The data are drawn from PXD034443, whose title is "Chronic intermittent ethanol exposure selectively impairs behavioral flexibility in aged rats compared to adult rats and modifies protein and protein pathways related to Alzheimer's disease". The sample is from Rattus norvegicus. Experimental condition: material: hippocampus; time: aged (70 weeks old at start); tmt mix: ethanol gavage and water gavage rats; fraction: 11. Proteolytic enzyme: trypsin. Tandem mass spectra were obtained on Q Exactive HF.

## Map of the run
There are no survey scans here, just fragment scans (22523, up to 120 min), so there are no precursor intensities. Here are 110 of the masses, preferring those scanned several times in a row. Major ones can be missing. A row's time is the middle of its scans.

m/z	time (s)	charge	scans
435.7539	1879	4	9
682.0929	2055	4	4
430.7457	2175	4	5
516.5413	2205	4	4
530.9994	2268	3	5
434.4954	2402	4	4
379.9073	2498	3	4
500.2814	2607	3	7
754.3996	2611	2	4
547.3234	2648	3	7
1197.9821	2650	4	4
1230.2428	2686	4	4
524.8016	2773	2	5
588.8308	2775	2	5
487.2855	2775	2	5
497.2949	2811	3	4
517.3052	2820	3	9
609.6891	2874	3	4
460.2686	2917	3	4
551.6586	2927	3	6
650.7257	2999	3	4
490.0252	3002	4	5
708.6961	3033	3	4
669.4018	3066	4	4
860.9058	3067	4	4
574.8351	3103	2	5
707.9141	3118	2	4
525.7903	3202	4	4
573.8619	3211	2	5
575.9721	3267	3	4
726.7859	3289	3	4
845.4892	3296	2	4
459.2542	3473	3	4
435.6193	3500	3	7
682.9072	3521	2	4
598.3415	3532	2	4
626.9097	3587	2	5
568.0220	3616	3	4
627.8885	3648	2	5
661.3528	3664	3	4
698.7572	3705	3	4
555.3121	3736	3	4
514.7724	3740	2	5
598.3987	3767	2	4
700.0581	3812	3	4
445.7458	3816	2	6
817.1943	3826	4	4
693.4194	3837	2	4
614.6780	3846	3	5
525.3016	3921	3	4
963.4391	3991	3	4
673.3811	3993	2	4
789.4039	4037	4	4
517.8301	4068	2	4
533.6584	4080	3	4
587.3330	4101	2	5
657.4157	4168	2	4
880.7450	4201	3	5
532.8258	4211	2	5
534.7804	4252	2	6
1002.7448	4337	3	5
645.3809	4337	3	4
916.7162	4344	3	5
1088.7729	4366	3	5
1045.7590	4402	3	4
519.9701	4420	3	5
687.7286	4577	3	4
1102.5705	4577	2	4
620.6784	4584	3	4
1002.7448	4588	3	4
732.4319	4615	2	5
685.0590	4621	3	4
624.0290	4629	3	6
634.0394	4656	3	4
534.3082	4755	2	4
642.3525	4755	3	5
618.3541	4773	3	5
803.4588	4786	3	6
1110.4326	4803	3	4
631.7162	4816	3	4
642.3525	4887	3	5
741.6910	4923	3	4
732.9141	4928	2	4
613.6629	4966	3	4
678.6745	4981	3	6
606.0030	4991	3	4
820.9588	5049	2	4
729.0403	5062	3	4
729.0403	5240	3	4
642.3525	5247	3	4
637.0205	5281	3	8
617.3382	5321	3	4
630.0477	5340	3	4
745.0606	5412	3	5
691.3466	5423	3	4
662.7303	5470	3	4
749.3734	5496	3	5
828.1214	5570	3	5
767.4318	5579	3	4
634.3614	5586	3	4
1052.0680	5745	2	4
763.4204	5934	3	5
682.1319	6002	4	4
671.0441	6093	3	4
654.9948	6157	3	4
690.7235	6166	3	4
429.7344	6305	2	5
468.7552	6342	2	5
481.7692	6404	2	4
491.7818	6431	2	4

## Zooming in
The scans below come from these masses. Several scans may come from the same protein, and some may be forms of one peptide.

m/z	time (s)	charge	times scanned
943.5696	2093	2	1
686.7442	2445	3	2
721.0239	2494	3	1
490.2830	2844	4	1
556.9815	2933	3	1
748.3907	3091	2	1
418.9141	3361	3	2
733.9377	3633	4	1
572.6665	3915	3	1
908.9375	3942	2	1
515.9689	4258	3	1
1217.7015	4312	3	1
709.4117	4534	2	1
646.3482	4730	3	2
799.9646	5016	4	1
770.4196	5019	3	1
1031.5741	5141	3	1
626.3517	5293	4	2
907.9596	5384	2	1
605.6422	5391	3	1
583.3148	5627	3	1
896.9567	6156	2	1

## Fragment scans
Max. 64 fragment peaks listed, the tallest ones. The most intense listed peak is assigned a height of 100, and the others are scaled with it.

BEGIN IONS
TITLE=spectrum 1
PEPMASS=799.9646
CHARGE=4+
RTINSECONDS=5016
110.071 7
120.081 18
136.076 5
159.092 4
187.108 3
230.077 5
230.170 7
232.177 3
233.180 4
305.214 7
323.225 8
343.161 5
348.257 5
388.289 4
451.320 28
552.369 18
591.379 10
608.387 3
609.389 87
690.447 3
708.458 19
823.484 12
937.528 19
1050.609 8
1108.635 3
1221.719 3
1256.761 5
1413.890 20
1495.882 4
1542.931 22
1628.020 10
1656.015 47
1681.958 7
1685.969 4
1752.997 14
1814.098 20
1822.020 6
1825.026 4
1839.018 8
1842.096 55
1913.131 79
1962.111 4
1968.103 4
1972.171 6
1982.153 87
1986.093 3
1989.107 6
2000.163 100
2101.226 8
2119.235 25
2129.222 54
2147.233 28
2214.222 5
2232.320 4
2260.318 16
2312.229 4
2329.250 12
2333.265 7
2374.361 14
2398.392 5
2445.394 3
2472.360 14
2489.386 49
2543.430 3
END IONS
Fragment annotation:
mz,ion
120.08,immonium F
159.09,immonium W
230.08,ND internal
305.21,cleaved tag
343.16,LND internal
451.32,y1
552.37,y2
591.38,y3-18
609.39,y3
690.45,y4-18
708.46,y4
823.48,y5
937.53,y6
1050.61,y7
1413.89,b4
1542.93,b5
1628.02,a6
1656.02,b6
1814.10,a7
1842.10,b7
1913.13,b8
1972.17,a9
1982.15,b9-18
2000.16,b9
2119.24,a10
2129.22,b10-18
2147.23,b10
2232.32,a11
2260.32,b11
2374.36,b12
2472.36,b13-17
2489.39,b13
Peptide: (+304.21)-K(+304.21)K(+304.21)EDELWASFLNDVGTK(+304.21), probability 0.99
Source protein: Craniofacial development protein 1 (Cfdp1, Q75UQ2)

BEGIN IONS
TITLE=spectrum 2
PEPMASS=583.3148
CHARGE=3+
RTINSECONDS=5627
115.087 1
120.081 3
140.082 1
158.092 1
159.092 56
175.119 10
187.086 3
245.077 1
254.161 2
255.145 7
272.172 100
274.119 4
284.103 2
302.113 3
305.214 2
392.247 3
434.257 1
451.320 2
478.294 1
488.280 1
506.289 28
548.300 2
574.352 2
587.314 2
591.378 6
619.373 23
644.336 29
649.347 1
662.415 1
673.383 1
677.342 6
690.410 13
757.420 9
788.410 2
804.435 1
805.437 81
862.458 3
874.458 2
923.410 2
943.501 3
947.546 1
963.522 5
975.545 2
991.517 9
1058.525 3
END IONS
Fragment annotation:
mz,ion
158.09,y1-17
159.09,immonium W
175.12,y1
254.16,y2-18
255.15,y2-17
272.17,y2
274.12,DW-28 internal
302.11,DW internal
305.21,cleaved tag
392.25,b1
478.29,a2
488.28,b2-18
506.29,b2
587.31,y5
591.38,a3
619.37,b3
644.34,y6
662.42,a4
673.38,b4-17
690.41,b4
757.42,y7
788.41,b5-17
805.44,b5
943.50,y8
963.52,a6
991.52,b6
1058.53,y9
Peptide: (+304.21)-SNLADWLGSLDPR, probability 0.99
Source protein: NAD(+) hydrolase SARM1 (Sarm1, D3ZUM2)

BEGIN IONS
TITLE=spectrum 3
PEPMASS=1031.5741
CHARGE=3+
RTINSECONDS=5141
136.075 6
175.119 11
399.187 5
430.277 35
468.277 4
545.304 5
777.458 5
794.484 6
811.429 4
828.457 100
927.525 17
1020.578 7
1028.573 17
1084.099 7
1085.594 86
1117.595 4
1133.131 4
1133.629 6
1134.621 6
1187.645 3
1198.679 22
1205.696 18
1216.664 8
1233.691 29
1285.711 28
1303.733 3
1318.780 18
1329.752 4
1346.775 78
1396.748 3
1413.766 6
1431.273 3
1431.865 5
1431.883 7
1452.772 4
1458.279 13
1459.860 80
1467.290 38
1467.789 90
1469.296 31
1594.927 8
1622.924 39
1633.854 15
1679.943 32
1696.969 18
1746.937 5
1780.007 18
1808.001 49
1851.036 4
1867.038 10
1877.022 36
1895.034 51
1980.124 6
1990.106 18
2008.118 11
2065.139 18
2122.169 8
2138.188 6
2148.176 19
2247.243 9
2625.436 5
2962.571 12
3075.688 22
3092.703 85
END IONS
Fragment annotation:
mz,ion
136.08,immonium Y
175.12,y1
399.19,PSVD internal
430.28,y4
468.28,b1
545.30,y5
777.46,b4-17
794.48,b4
811.43,y8-17
828.46,y8
927.53,y9
1020.58,b6
1028.57,y10
1085.59,y11
1117.60,b7-17
1133.13,b18^2
1133.63,b18^2 isotope
1134.62,b7
1198.68,y12
1205.70,a8
1216.66,b8-17
1233.69,b8
1285.71,y13
1318.78,a9
1329.75,b9-17
1346.78,b9
1396.75,y14-17
1413.77,y14
1431.87,a10
1452.77,y15-18
1459.86,b10
1594.93,a11
1622.92,b11
1633.85,y16
1679.94,b12
1746.94,y17
1780.01,a13
1808.00,b13
1867.04,a14
1877.02,b14-18
1895.03,b14
1980.12,a15
1990.11,b15-18
2008.12,b15
2065.14,b16
2148.18,b17-18
2247.24,b18-18
2625.44,y25
3092.70,parent
Peptide: (+304.21)-YGIRPENVIIYGQSIGTVPSVDLAAR, probability 0.99
Source protein: Alpha/beta hydrolase domain-containing protein 17B (Abhd17b, Q6AY17)

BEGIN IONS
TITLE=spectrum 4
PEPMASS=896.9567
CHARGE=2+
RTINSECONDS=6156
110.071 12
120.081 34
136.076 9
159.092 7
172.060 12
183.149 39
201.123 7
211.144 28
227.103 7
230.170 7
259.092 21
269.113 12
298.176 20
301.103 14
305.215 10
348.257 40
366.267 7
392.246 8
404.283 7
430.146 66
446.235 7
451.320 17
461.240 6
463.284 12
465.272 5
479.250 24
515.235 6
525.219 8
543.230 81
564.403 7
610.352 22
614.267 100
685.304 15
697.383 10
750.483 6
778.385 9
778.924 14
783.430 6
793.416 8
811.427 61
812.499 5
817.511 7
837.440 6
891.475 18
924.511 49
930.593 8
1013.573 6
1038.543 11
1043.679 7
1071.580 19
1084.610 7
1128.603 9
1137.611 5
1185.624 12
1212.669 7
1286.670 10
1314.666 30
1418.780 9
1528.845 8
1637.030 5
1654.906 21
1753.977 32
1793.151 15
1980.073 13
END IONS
Fragment annotation:
mz,ion
120.08,immonium F
136.08,immonium Y
269.11,y2
298.18,PLS internal
305.22,cleaved tag
392.25,b1
461.24,y4-18
463.28,b2
479.25,y4
610.35,b3
697.38,b4
783.43,a5
793.42,b5-18
811.43,b5
924.51,b6
1071.58,b7
1128.60,b8
1185.62,b9
1286.67,a10
1314.67,b10
Peptide: (+304.21)-SAFSNLFGGEPLSY, probability 0.99
Source protein: Transferrin receptor protein 1 (Tfrc, Q99376)

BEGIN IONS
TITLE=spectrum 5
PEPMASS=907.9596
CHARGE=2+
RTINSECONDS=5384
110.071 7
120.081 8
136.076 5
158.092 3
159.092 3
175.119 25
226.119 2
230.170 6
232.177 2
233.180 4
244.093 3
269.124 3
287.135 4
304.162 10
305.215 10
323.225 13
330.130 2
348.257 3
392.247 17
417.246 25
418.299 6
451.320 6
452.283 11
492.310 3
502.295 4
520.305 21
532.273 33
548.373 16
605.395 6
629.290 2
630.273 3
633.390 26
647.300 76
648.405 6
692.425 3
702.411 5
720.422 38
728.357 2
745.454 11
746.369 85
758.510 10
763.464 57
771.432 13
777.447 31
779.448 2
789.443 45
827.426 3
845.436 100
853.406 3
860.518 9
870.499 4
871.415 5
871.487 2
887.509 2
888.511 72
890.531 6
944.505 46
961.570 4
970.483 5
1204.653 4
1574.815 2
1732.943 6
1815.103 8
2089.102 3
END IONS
Fragment annotation:
mz,ion
158.09,y1-17
175.12,y1
287.14,y2-17
304.16,y2
305.22,cleaved tag
330.13,VDD internal
392.25,b1
417.25,y3
492.31,a2
502.30,b2-18
520.31,b2
532.27,y4
605.40,a3
629.29,y5-18
630.27,y5-17
633.39,b3
647.30,y5
692.43,a4
702.41,b4-18
720.42,b4
728.36,y6-18
746.37,y6
827.43,y7-18
845.44,y7
853.41,b5-18
871.42,b5
944.51,y8
970.48,b6
Peptide: (+304.21)-SQLSC(+47.98)VVVDDIER, probability 0.90
Source protein: Vesicle-fusing ATPase (Nsf, Q9QUL6)

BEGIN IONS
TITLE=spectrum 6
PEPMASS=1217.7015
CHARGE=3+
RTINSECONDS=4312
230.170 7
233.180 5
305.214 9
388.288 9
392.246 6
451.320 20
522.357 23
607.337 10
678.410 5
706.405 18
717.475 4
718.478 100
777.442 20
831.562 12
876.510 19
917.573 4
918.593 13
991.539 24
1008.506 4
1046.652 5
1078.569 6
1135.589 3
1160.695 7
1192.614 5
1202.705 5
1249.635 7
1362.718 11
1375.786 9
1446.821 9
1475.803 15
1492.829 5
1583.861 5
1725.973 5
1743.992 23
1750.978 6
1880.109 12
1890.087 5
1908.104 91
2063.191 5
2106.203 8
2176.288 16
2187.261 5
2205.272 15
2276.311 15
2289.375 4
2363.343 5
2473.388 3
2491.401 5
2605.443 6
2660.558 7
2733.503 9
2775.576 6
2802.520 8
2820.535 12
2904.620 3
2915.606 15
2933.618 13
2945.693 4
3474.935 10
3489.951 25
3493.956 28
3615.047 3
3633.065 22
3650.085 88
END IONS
Fragment annotation:
mz,ion
305.21,cleaved tag
392.25,b1
451.32,y1
522.36,y2
607.34,b3
678.41,a4
706.41,b4
718.48,y4
777.44,b5
831.56,y5
876.51,b6
918.59,y6
991.54,b7
1046.65,y7
1078.57,b8
1135.59,b9
1160.70,y8
1192.61,b10
1249.64,b11
1362.72,b12
1375.79,y10
1446.82,y11
1475.80,b13
1725.97,y14-18
1743.99,y14
1880.11,a14
1890.09,b14-18
1908.10,b14
2106.20,b16
2176.29,y15
2187.26,b17-18
2205.27,b17
2276.31,b18
2289.38,y16
2363.34,b19
2473.39,b20-18
2491.40,b20
2605.44,b21
2660.56,y21
2733.50,b22
2775.58,y22
2802.52,b23-18
2820.54,b23
2915.61,b24-18
2933.62,b24
2945.69,y24
Peptide: (+304.21)-STNVAVDSGGGLLK(+304.21)PTVASQNQSLPVAK(+304.21), probability 0.99
Source protein: Phosphatidylinositol-binding clathrin assembly protein (Picalm, O55012)

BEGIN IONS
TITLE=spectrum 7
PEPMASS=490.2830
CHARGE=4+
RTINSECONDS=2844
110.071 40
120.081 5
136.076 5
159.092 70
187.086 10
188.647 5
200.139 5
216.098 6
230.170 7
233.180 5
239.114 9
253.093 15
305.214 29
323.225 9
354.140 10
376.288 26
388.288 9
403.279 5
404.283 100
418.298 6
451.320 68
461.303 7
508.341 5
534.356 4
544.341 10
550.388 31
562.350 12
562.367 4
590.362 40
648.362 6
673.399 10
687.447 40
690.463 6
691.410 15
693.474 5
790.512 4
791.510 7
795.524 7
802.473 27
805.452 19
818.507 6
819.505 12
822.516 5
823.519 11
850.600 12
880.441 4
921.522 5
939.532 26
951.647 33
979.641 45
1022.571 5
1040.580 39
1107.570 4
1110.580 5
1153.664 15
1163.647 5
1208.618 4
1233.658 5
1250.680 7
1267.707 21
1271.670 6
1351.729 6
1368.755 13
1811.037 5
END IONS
Fragment annotation:
mz,ion
110.07,immonium H
159.09,immonium W
216.10,TN internal
239.11,TH internal
253.09,HD internal
305.21,cleaved tag
354.14,THD internal
376.29,a1
404.28,b1
451.32,y1
550.39,y2
562.37,a2
590.36,b2
673.40,b3-18
687.45,y3
691.41,b3
802.47,y4
805.45,b4
921.52,y5-18
939.53,y5
1022.57,y6-18
1040.58,y6
1153.66,y7
1250.68,y8-17
1267.71,y8
1271.67,b8
1351.73,y9-17
1368.76,y9
Peptide: (+304.21)-VWTNITHDHVK(+304.21), probability 0.99
Source protein: Adducin 1 (Add1, A0A8I6ALT1)

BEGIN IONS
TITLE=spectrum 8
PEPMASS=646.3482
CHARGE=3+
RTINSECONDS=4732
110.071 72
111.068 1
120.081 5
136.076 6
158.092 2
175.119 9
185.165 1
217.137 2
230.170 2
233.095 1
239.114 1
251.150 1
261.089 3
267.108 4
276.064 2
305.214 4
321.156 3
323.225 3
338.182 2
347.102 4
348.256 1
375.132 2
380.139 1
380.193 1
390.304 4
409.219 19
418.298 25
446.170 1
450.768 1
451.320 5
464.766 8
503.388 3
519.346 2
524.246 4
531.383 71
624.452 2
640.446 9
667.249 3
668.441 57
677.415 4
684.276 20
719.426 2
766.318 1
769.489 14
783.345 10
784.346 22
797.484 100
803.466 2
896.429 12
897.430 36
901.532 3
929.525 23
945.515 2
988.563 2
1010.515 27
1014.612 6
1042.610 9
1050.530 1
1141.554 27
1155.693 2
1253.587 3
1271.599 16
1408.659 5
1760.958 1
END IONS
Fragment annotation:
mz,ion
110.07,immonium H
136.08,immonium Y
158.09,y1-17
175.12,y1
233.10,EM-28 internal
239.11,HE-28 internal
251.15,LH internal
261.09,EM internal
267.11,HE internal
276.06,C(+57.02)D internal
305.21,cleaved tag
321.16,y2-17
338.18,y2
347.10,C(+57.02)DA internal
375.13,VC(+57.02)D internal
380.19,LHE internal
390.30,a1
409.22,y3
418.30,b1
446.17,VC(+57.02)DA internal
464.77,b5^2
503.39,a2
524.25,y4
531.38,b2
640.45,a3
667.25,y5-17
668.44,b3
684.28,y5
766.32,y6-17
769.49,a4
783.35,y6
797.48,b4
896.43,y7
Peptide: (+304.21)-LLHEMILVC(+57.02)DAYR, probability 0.99
Source protein: Coatomer subunit beta (Copb1, P23514)

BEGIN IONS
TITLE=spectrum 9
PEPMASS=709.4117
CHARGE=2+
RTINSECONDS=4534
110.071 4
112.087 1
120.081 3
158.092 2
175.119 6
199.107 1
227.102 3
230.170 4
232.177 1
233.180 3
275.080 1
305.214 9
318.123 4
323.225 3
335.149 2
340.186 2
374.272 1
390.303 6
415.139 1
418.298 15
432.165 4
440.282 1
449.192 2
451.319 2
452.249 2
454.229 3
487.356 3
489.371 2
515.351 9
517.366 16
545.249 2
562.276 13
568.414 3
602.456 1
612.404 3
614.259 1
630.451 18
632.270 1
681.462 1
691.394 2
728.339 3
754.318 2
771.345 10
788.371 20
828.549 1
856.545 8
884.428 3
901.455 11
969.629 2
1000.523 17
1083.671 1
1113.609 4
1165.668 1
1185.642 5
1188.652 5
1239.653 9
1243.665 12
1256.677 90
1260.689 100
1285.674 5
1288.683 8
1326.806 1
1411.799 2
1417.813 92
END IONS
Fragment annotation:
mz,ion
112.09,immonium R-17
158.09,y1-17
175.12,y1
305.21,cleaved tag
318.12,y2-17
335.15,y2
340.19,LPE internal
390.30,a1
418.30,b1
432.17,y3-17
449.19,y3
454.23,PELN internal
489.37,a2
517.37,b2
545.25,y4-17
562.28,y4
602.46,a3
614.26,PELNC(+57.02) internal
630.45,b3
771.35,y6-17
788.37,y6
828.55,a5
856.55,b5
884.43,y7-17
901.46,y7
969.63,b6
1000.52,y8
1083.67,b7
1417.81,parent
Peptide: (+304.21)-LVLPELNC(+57.02)R, probability 0.99
Source protein: Coiled-coil domain-containing protein 22 (Ccdc22, P86182)

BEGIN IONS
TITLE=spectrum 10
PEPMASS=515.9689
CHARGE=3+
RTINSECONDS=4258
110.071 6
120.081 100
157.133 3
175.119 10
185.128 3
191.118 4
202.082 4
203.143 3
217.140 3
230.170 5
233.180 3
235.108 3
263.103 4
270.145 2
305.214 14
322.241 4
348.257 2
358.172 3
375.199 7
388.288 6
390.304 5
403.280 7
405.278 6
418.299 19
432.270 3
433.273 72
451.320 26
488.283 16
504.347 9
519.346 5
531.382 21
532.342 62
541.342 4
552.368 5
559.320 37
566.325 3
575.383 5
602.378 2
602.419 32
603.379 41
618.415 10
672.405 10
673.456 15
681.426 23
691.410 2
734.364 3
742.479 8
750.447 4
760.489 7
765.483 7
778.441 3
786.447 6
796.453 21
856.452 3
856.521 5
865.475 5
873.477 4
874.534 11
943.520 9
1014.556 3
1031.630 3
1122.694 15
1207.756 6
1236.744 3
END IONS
Fragment annotation:
mz,ion
120.08,immonium F
235.11,FD-28 internal
263.10,FD internal
305.21,cleaved tag
405.28,a1
433.27,b1
451.32,y1
504.35,a2
532.34,b2
575.38,a3
603.38,b3
681.43,y3
750.45,b4
778.44,y4-18
796.45,y4
865.48,b5
943.52,y5
1014.56,y6
Peptide: (+304.21)-QVAFDFT(-18.01)K(+304.21), probability 0.45
Source protein: Phosphatidylinositol-binding clathrin assembly protein (Picalm, O55012), if the peptide is right

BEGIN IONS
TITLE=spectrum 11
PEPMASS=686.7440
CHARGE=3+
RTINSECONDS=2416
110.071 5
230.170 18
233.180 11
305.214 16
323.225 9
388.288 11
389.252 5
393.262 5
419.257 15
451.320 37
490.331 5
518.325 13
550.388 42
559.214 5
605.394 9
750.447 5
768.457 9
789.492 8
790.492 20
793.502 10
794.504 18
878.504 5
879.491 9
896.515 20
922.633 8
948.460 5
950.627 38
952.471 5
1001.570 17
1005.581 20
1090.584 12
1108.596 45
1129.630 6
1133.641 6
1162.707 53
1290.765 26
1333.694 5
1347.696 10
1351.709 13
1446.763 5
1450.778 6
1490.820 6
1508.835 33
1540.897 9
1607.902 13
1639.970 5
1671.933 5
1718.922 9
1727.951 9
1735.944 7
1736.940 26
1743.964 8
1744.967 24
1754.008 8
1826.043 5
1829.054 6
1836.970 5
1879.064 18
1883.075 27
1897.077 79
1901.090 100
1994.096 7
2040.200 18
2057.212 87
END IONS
Fragment annotation:
mz,ion
305.21,cleaved tag
419.26,b1
451.32,y1
490.33,a2
518.33,b2
550.39,y2
559.21,PDQW(+31.99) internal
750.45,y3-18
768.46,y3
878.50,y4-18
879.49,y4-17
896.52,y4
922.63,a3
950.63,b3
1090.58,y6-18
1108.60,y6
1162.71,b5
1290.77,b6
1490.82,b7-18
1508.84,b7
1540.90,y7
1607.90,b8
1639.97,y8
Peptide: (+304.21)-NVK(+304.21)PDQW(+31.99)VK(+304.21), probability 0.90
Source protein: Aminopeptidase (Npepps, F1M9V7)

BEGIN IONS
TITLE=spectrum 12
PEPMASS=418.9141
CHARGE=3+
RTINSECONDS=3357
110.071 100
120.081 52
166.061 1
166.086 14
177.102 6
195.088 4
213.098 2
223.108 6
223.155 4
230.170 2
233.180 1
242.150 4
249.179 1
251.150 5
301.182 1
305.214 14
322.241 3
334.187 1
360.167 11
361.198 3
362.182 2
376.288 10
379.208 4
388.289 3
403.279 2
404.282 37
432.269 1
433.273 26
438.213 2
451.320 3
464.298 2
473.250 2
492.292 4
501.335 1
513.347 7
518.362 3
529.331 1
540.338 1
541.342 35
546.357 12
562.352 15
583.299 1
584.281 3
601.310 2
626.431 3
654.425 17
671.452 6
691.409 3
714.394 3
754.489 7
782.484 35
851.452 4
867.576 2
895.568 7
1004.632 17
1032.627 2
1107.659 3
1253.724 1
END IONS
Fragment annotation:
mz,ion
110.07,immonium H
120.08,immonium F
166.09,y1
195.09,HG internal
223.11,y2
223.16,HL-28 internal
242.15,LQ internal
251.15,HL internal
305.21,cleaved tag
360.17,y3
376.29,a1
379.21,HLQ internal
404.28,b1
473.25,y4
492.29,HLQL internal
513.35,a2
541.34,b2
584.28,y5-17
601.31,y5
626.43,a3
654.43,b3
714.39,y6
754.49,a4
782.48,b4
851.45,y7
867.58,a5
895.57,b5
1004.63,a6
1032.63,b6
Peptide: (+304.21)-VHLQLHGF, probability 0.99
Source protein: NAD(+) hydrolase SARM1 (Sarm1, D3ZUM2)

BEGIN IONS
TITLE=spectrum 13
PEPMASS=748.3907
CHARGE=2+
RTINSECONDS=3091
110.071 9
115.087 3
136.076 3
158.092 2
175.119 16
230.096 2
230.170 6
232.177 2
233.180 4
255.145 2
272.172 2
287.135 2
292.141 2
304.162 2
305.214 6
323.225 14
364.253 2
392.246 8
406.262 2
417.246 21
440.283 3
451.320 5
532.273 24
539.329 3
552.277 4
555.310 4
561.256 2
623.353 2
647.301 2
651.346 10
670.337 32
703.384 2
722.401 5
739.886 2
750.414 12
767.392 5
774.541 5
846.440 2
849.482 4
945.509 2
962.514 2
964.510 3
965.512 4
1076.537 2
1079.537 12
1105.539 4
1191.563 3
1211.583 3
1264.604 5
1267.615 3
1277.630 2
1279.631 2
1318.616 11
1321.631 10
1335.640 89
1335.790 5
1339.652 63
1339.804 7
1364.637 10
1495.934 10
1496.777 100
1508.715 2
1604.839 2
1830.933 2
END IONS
Compared with scan 5, this peptide measures about 319.14 Da lighter. Shared peaks include scan 5's b1, y1, y2, y3, y4 and y5. Moved by the same mass: that scan's b5 to 552.28 (b2 here), b6 to 651.35 (b3 here).
Fragment annotation:
mz,ion
158.09,y1-17
175.12,y1
287.14,y2-17
304.16,y2
305.21,cleaved tag
364.25,a1
392.25,b1
417.25,y3
532.27,y4
552.28,b2
623.35,a3
647.30,y5
651.35,b3
750.41,b4
849.48,b5
964.51,b6
1079.54,b7
Peptide: (+304.21)-SC(+57.02)VVVDDIER, probability 0.99
Source protein: Vesicle-fusing ATPase (Nsf, Q9QUL6)

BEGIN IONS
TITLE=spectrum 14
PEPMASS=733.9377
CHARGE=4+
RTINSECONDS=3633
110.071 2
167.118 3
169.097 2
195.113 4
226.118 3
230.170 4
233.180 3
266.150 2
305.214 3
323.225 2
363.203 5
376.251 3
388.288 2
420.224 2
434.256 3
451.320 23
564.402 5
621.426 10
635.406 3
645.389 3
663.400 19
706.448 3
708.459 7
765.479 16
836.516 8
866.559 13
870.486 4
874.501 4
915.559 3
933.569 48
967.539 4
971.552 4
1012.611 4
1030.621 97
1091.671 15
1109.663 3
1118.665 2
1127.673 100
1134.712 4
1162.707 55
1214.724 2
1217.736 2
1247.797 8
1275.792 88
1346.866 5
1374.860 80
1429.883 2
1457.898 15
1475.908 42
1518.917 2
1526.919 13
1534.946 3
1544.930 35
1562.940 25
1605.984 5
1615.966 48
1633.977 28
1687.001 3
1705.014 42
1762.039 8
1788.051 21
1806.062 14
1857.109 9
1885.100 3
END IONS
Fragment annotation:
mz,ion
167.12,PP-28 internal
169.10,PA internal
195.11,PP internal
226.12,PQ internal
266.15,PPA internal
305.21,cleaved tag
363.20,PPPA internal
420.22,PPPAG internal
434.26,b1
451.32,y1
564.40,y2
621.43,y3
708.46,y4
765.48,y5
836.52,y6
866.56,b2
915.56,y7-18
933.57,y7
1012.61,y8-18
1030.62,y8
1091.67,b4
1109.66,y9-18
1127.67,y9
1134.71,a5
1162.71,b5
1247.80,a6
1275.79,b6
1346.87,a7
1374.86,b7
1457.90,b8-18
1475.91,b8
1534.95,a9
1544.93,b9-18
1562.94,b9
1605.98,a10
1615.97,b10-18
1633.98,b10
1687.00,b11-18
1705.01,b11
1788.05,b12-18
1806.06,b12
1885.10,b13-18
Peptide: (+304.21)-EK(+304.21)PQALVTSAATPPPAGSGIK(+304.21), probability 0.99
Source protein: Craniofacial development protein 1 (Cfdp1, Q75UQ2)

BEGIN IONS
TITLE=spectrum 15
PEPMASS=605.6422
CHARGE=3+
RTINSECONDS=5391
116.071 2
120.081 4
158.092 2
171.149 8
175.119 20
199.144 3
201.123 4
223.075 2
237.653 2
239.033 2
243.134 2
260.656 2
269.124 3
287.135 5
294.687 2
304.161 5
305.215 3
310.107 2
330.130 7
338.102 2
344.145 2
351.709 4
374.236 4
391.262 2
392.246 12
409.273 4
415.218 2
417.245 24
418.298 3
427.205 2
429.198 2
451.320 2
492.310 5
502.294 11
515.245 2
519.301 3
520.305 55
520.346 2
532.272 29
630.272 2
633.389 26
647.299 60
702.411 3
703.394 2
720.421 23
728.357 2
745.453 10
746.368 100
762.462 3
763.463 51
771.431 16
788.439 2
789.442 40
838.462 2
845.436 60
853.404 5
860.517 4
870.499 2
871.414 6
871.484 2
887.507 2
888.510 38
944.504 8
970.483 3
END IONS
Same neutral mass as scan 5, at another charge and at about the same time. Recurring here: that scan's y1, y2, y3, y4, y5, y6, y7 and y8.
Fragment annotation:
mz,ion
158.09,y1-17
171.15,VV-28 internal
175.12,y1
199.14,VV internal
201.12,LS internal
239.03,SC(+47.98) internal
243.13,IE internal
287.14,y2-17
304.16,y2
305.22,cleaved tag
330.13,VDD internal
338.10,SC(+47.98)V internal
344.15,DDI internal
392.25,b1
417.25,y3
429.20,VVDD internal
492.31,a2
502.29,b2-18
515.25,y4-17
520.31,b2
532.27,y4
630.27,y5-17
633.39,b3
647.30,y5
702.41,b4-18
703.39,b4-17
720.42,b4
728.36,y6-18
746.37,y6
845.44,y7
853.40,b5-18
871.41,b5
944.50,y8
970.48,b6
Peptide: (+304.21)-SQLSC(+47.98)VVVDDIER, probability 0.90
Source protein: Vesicle-fusing ATPase (Nsf, Q9QUL6)

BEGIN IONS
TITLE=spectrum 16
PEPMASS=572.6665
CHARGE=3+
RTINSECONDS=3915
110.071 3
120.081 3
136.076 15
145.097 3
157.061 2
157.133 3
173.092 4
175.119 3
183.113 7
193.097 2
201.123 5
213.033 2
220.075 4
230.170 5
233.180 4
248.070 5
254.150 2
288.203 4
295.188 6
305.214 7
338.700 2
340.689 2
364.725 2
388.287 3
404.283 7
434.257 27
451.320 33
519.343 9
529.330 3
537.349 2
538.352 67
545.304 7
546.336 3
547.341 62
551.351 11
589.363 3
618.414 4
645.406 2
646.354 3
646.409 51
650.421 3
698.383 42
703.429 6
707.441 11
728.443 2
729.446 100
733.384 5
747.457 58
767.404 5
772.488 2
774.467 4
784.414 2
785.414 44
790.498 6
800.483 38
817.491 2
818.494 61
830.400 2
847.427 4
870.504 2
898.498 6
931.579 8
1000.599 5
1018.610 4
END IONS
Fragment annotation:
mz,ion
145.10,TA-28 internal
173.09,TA internal
183.11,VT-18 internal
201.12,VT internal
220.08,SC(+57.02)-28 internal
248.07,SC(+57.02) internal
305.21,cleaved tag
340.69,y3-18^2
434.26,b1
451.32,y1
519.34,a2
529.33,b2-18
538.35,y2
547.34,b2
618.41,a3
646.41,b3
698.38,y3
729.45,b4-18
747.46,b4
767.40,y4-18
785.41,y4
790.50,a5
800.48,b5-18
818.49,b5
898.50,y5
931.58,b6
1000.60,b7-18
1018.61,b7
Peptide: (+304.21)-EIVTALSC(+57.02)SK(+304.21), probability 0.99
Source protein: NAD(+) hydrolase SARM1 (Sarm1, D3ZUM2)

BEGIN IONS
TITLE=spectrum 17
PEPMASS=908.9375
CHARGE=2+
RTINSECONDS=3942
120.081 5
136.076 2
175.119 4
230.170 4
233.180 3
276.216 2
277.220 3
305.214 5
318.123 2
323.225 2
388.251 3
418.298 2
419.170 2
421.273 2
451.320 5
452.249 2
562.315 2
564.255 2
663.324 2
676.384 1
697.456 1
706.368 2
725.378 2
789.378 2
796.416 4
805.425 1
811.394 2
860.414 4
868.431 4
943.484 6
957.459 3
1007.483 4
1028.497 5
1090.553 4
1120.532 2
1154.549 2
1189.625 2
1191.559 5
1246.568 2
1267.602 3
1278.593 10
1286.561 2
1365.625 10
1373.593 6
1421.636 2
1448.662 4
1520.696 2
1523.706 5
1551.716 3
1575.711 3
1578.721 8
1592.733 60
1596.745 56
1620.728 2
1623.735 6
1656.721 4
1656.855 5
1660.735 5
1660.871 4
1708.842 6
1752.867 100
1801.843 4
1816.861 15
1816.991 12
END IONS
Fragment annotation:
mz,ion
120.08,immonium F
136.08,immonium Y
175.12,y1
305.21,cleaved tag
318.12,y2-17
419.17,y3-17
452.25,b1
562.32,b3-64
564.26,y4
663.32,y5
725.38,b4-64
789.38,b4
796.42,b5-64
860.41,b5
943.48,b6-64
957.46,y7
1007.48,b6
1028.50,y8
1090.55,b7-64
1154.55,b7
1189.63,b8-64
1191.56,y9
1278.59,y10
1365.63,y11
1816.86,parent
Peptide: (+304.21)-M(+15.99)SSYAFFVQTC(+57.02)R, probability 0.90
Source protein: High mobility group protein B1 (Hmgb1, P63159) (or a close relative)
Likely also present: (+304.21)-LEEEGEEFVK(+304.21) (2+), giving y1 451.32, b3 676.38, y3 697.46, b4 805.43, b7 1120.53, b8 1267.60

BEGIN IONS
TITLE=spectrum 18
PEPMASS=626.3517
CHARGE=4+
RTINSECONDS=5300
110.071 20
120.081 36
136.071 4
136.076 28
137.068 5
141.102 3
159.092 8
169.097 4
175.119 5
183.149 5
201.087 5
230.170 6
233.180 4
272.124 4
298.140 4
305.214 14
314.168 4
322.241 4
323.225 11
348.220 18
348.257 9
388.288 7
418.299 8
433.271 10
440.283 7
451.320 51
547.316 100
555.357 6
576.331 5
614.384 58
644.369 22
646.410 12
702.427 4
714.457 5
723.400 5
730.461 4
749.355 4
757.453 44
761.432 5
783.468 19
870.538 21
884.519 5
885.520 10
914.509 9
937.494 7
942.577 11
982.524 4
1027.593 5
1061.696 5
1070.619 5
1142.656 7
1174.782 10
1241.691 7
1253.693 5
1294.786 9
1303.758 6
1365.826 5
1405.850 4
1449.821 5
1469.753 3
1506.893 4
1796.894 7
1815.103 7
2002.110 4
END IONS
Fragment annotation:
mz,ion
136.08,immonium Y
201.09,AE internal
272.12,AEA internal
305.21,cleaved tag
433.27,b1
451.32,y1
547.32,b2
614.38,y2
644.37,b3
757.45,b4
870.54,b5
884.52,y5
1070.62,b7
Peptide: (+304.21)-QNPLLAEAYSNLGNVYK(+304.21), probability 0.99
Source protein: UDP-N-acetylglucosamine--peptide N-acetylglucosaminyltransferase 110 kDa subunit (Ogt, P56558)

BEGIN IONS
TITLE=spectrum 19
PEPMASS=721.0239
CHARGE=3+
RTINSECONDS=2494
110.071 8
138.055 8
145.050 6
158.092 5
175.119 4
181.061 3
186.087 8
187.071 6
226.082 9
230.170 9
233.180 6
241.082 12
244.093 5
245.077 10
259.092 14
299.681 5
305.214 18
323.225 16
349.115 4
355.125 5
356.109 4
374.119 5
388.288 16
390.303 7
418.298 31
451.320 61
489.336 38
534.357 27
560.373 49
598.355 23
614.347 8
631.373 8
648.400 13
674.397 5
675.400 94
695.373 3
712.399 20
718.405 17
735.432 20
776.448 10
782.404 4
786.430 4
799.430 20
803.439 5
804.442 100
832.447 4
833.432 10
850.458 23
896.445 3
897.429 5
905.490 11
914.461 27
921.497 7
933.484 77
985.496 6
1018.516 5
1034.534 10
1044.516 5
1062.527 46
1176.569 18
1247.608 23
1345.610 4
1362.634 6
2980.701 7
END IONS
Fragment annotation:
mz,ion
158.09,NA-28 internal
186.09,NA internal
187.07,AD internal
226.08,EN-18 internal
241.08,EE-18 internal
244.09,EN internal
245.08,DE internal
259.09,EE internal
299.68,y2^2
305.21,cleaved tag
349.12,SNM(+15.99) internal
356.11,DEE-18 internal
374.12,DEE internal
390.30,a1
418.30,b1
451.32,y1
489.34,b2
534.36,y2-64
560.37,b3
598.36,y2
648.40,y3-64
675.40,b4
695.37,y3-17
712.40,y3
735.43,y4-64
776.45,a5
782.40,y4-17
786.43,b5-18
799.43,y4
804.44,b5
850.46,y5-64
896.45,y5-18
897.43,y5-17
905.49,a6
914.46,y5
921.50,y6-64
933.48,b6
985.50,y6
1034.53,a7
1044.52,b7-18
1062.53,b7
1176.57,b8
1247.61,b9
1345.61,b10-17
1362.63,b10
Peptide: (+304.21)-LAADEEENADSNM(+15.99)K(+304.21), probability 0.99
Source protein: Transferrin receptor protein 1 (Tfrc, Q99376)

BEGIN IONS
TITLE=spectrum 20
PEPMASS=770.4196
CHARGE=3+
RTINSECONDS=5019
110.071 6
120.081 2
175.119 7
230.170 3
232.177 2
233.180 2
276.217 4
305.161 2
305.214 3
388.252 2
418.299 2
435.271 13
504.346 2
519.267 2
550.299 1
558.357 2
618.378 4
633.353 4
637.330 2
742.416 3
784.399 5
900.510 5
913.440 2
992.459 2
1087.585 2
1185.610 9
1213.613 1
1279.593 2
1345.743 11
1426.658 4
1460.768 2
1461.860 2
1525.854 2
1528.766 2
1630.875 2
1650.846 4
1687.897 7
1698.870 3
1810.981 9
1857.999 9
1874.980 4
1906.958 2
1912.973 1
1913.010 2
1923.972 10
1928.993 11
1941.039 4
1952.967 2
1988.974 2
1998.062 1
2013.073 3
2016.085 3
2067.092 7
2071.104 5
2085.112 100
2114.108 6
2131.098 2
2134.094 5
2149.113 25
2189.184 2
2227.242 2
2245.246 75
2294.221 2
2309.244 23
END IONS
Fragment annotation:
mz,ion
120.08,immonium F
175.12,y1
305.16,y2-17
305.21,cleaved tag
435.27,y3
550.30,y4
558.36,b3-64
637.33,y5
784.40,y6
900.51,b7-64
913.44,y7
1345.74,y8
1460.77,y9
1461.86,b9-64
1525.85,b9
1630.88,y11
1687.90,y12
1810.98,b12-64
1858.00,y14
1874.98,b12
2309.24,parent
Peptide: (+304.21)-M(+15.99)GIGGLDK(+304.21)EFSDIFR, probability 0.99
Source protein: Vesicle-fusing ATPase (Nsf, Q9QUL6)
Likely also present: (+304.21)-AQEHIFGMVLMNDWSAR (3+), giving y4 519.27, b3 633.35, y8 992.46, b7 1087.59, y11 1279.59, y12 1426.66

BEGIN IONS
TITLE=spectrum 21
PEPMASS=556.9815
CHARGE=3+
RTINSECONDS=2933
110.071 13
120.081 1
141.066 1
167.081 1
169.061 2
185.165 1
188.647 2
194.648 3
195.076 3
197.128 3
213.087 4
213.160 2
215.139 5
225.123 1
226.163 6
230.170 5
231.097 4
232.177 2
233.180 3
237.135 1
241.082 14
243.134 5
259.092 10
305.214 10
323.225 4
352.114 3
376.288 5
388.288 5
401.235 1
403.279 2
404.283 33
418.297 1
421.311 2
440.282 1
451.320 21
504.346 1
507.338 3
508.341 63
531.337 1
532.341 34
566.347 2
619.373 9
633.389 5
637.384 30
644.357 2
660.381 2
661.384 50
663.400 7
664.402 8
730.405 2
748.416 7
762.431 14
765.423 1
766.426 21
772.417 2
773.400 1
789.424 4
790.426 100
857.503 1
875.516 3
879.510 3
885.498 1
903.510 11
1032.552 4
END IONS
Fragment annotation:
mz,ion
215.14,EI-28 internal
225.12,EI-18 internal
226.16,y1^2
231.10,EE-28 internal
241.08,EE-18 internal
243.13,EI internal
259.09,EE internal
305.21,cleaved tag
376.29,a1
404.28,b1
451.32,y1
504.35,a2
508.34,y2
532.34,b2
619.37,y3-18
633.39,a3
637.38,y3
644.36,b3-17
661.38,b3
748.42,y4-18
762.43,a4
766.43,y4
772.42,b4-18
773.40,b4-17
790.43,b4
875.52,a5
879.51,y5
885.50,b5-18
903.51,b5
1032.55,b6
Peptide: (+304.21)-VQEEIEEGK(+304.21), probability 0.99
Source protein: LHFPL tetraspan subfamily member 2 protein (Lhfpl2, A6I4W3)

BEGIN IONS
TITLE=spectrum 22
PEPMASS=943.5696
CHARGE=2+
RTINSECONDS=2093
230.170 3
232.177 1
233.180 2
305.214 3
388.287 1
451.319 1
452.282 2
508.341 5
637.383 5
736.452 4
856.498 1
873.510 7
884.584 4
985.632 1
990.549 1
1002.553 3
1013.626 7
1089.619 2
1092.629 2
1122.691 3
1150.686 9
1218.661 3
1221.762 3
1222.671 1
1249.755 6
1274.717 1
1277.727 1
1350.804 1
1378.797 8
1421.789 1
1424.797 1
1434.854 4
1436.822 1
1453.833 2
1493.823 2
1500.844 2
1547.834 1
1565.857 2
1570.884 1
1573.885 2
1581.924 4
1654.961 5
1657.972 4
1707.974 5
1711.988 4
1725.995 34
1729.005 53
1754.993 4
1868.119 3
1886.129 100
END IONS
Fragment annotation:
mz,ion
305.21,cleaved tag
451.32,y1
452.28,b1
508.34,y2
637.38,y3
736.45,y4
873.51,y5
884.58,b2
985.63,a3
1002.55,y6
1013.63,b3
1122.69,a4
1150.69,b4
1221.76,a5
1249.76,b5
1350.80,a6
1378.80,b6
1434.85,y7
1886.13,parent
Peptide: (+304.21)-FK(+304.21)EHVEGK(+304.21), probability 0.99
Source protein: Aminopeptidase (Npepps, F1M9V7)

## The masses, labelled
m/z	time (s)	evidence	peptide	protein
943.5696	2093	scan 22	(+304.21)-FK(+304.21)EHVEGK(+304.21)	Npepps
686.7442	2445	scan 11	(+304.21)-NVK(+304.21)PDQW(+31.99)VK(+304.21)	Npepps
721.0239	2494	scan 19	(+304.21)-LAADEEENADSNM(+15.99)K(+304.21)	Tfrc
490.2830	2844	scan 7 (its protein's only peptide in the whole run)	(+304.21)-VWTNITHDHVK(+304.21)	Add1 (rests on one peptide)
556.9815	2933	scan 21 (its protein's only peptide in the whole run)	(+304.21)-VQEEIEEGK(+304.21)	Lhfpl2 (rests on one peptide)
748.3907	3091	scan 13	(+304.21)-SC(+57.02)VVVDDIER	Nsf
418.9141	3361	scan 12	(+304.21)-VHLQLHGF	Sarm1
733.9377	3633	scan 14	(+304.21)-EK(+304.21)PQALVTSAATPPPAGSGIK(+304.21)	Cfdp1
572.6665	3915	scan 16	(+304.21)-EIVTALSC(+57.02)SK(+304.21)	Sarm1
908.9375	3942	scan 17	(+304.21)-M(+15.99)SSYAFFVQTC(+57.02)R	Hmgb1 (or a close relative)
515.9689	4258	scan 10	(+304.21)-QVAFDFT(-18.01)K(+304.21) (only a guess)	Picalm, if the peptide is right
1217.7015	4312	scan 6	(+304.21)-STNVAVDSGGGLLK(+304.21)PTVASQNQSLPVAK(+304.21)	Picalm
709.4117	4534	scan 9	(+304.21)-LVLPELNC(+57.02)R	Ccdc22
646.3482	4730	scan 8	(+304.21)-LLHEMILVC(+57.02)DAYR	Copb1
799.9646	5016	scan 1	(+304.21)-K(+304.21)K(+304.21)EDELWASFLNDVGTK(+304.21)	Cfdp1
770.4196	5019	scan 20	(+304.21)-M(+15.99)GIGGLDK(+304.21)EFSDIFR	Nsf
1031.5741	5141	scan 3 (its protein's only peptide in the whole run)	(+304.21)-YGIRPENVIIYGQSIGTVPSVDLAAR	Abhd17b (rests on one peptide)
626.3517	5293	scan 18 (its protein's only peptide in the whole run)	(+304.21)-QNPLLAEAYSNLGNVYK(+304.21)	Ogt (rests on one peptide)
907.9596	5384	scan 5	(+304.21)-SQLSC(+47.98)VVVDDIER	Nsf
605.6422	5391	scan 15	(+304.21)-SQLSC(+47.98)VVVDDIER	Nsf
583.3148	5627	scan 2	(+304.21)-SNLADWLGSLDPR	Sarm1
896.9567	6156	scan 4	(+304.21)-SAFSNLFGGEPLSY	Tfrc

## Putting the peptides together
- Scans 1 and 14: 2 peptides of Craniofacial development protein 1 (Cfdp1, Q75UQ2). These scans cover residues 104-120 and 195-215 of its 295 residues.
- Scans 2, 12 and 16: 3 peptides of NAD(+) hydrolase SARM1 (Sarm1, D3ZUM2). These scans cover residues 485-497, 582-589 and 642-651 of its 724 residues.
- Scans 4 and 19: 2 peptides of Transferrin receptor protein 1 (Tfrc, Q99376). These scans cover residues 7-20 and 40-53 of its 761 residues.
- Scans 5, 13, 15 and 20: 3 peptides of Vesicle-fusing ATPase (Nsf, Q9QUL6). These scans cover residues 218-232 and 595-607 of its 744 residues.
- Scans 11 and 22: 2 peptides of Aminopeptidase (Npepps, F1M9V7). These scans cover residues 573-581 and 730-737 of its 920 residues.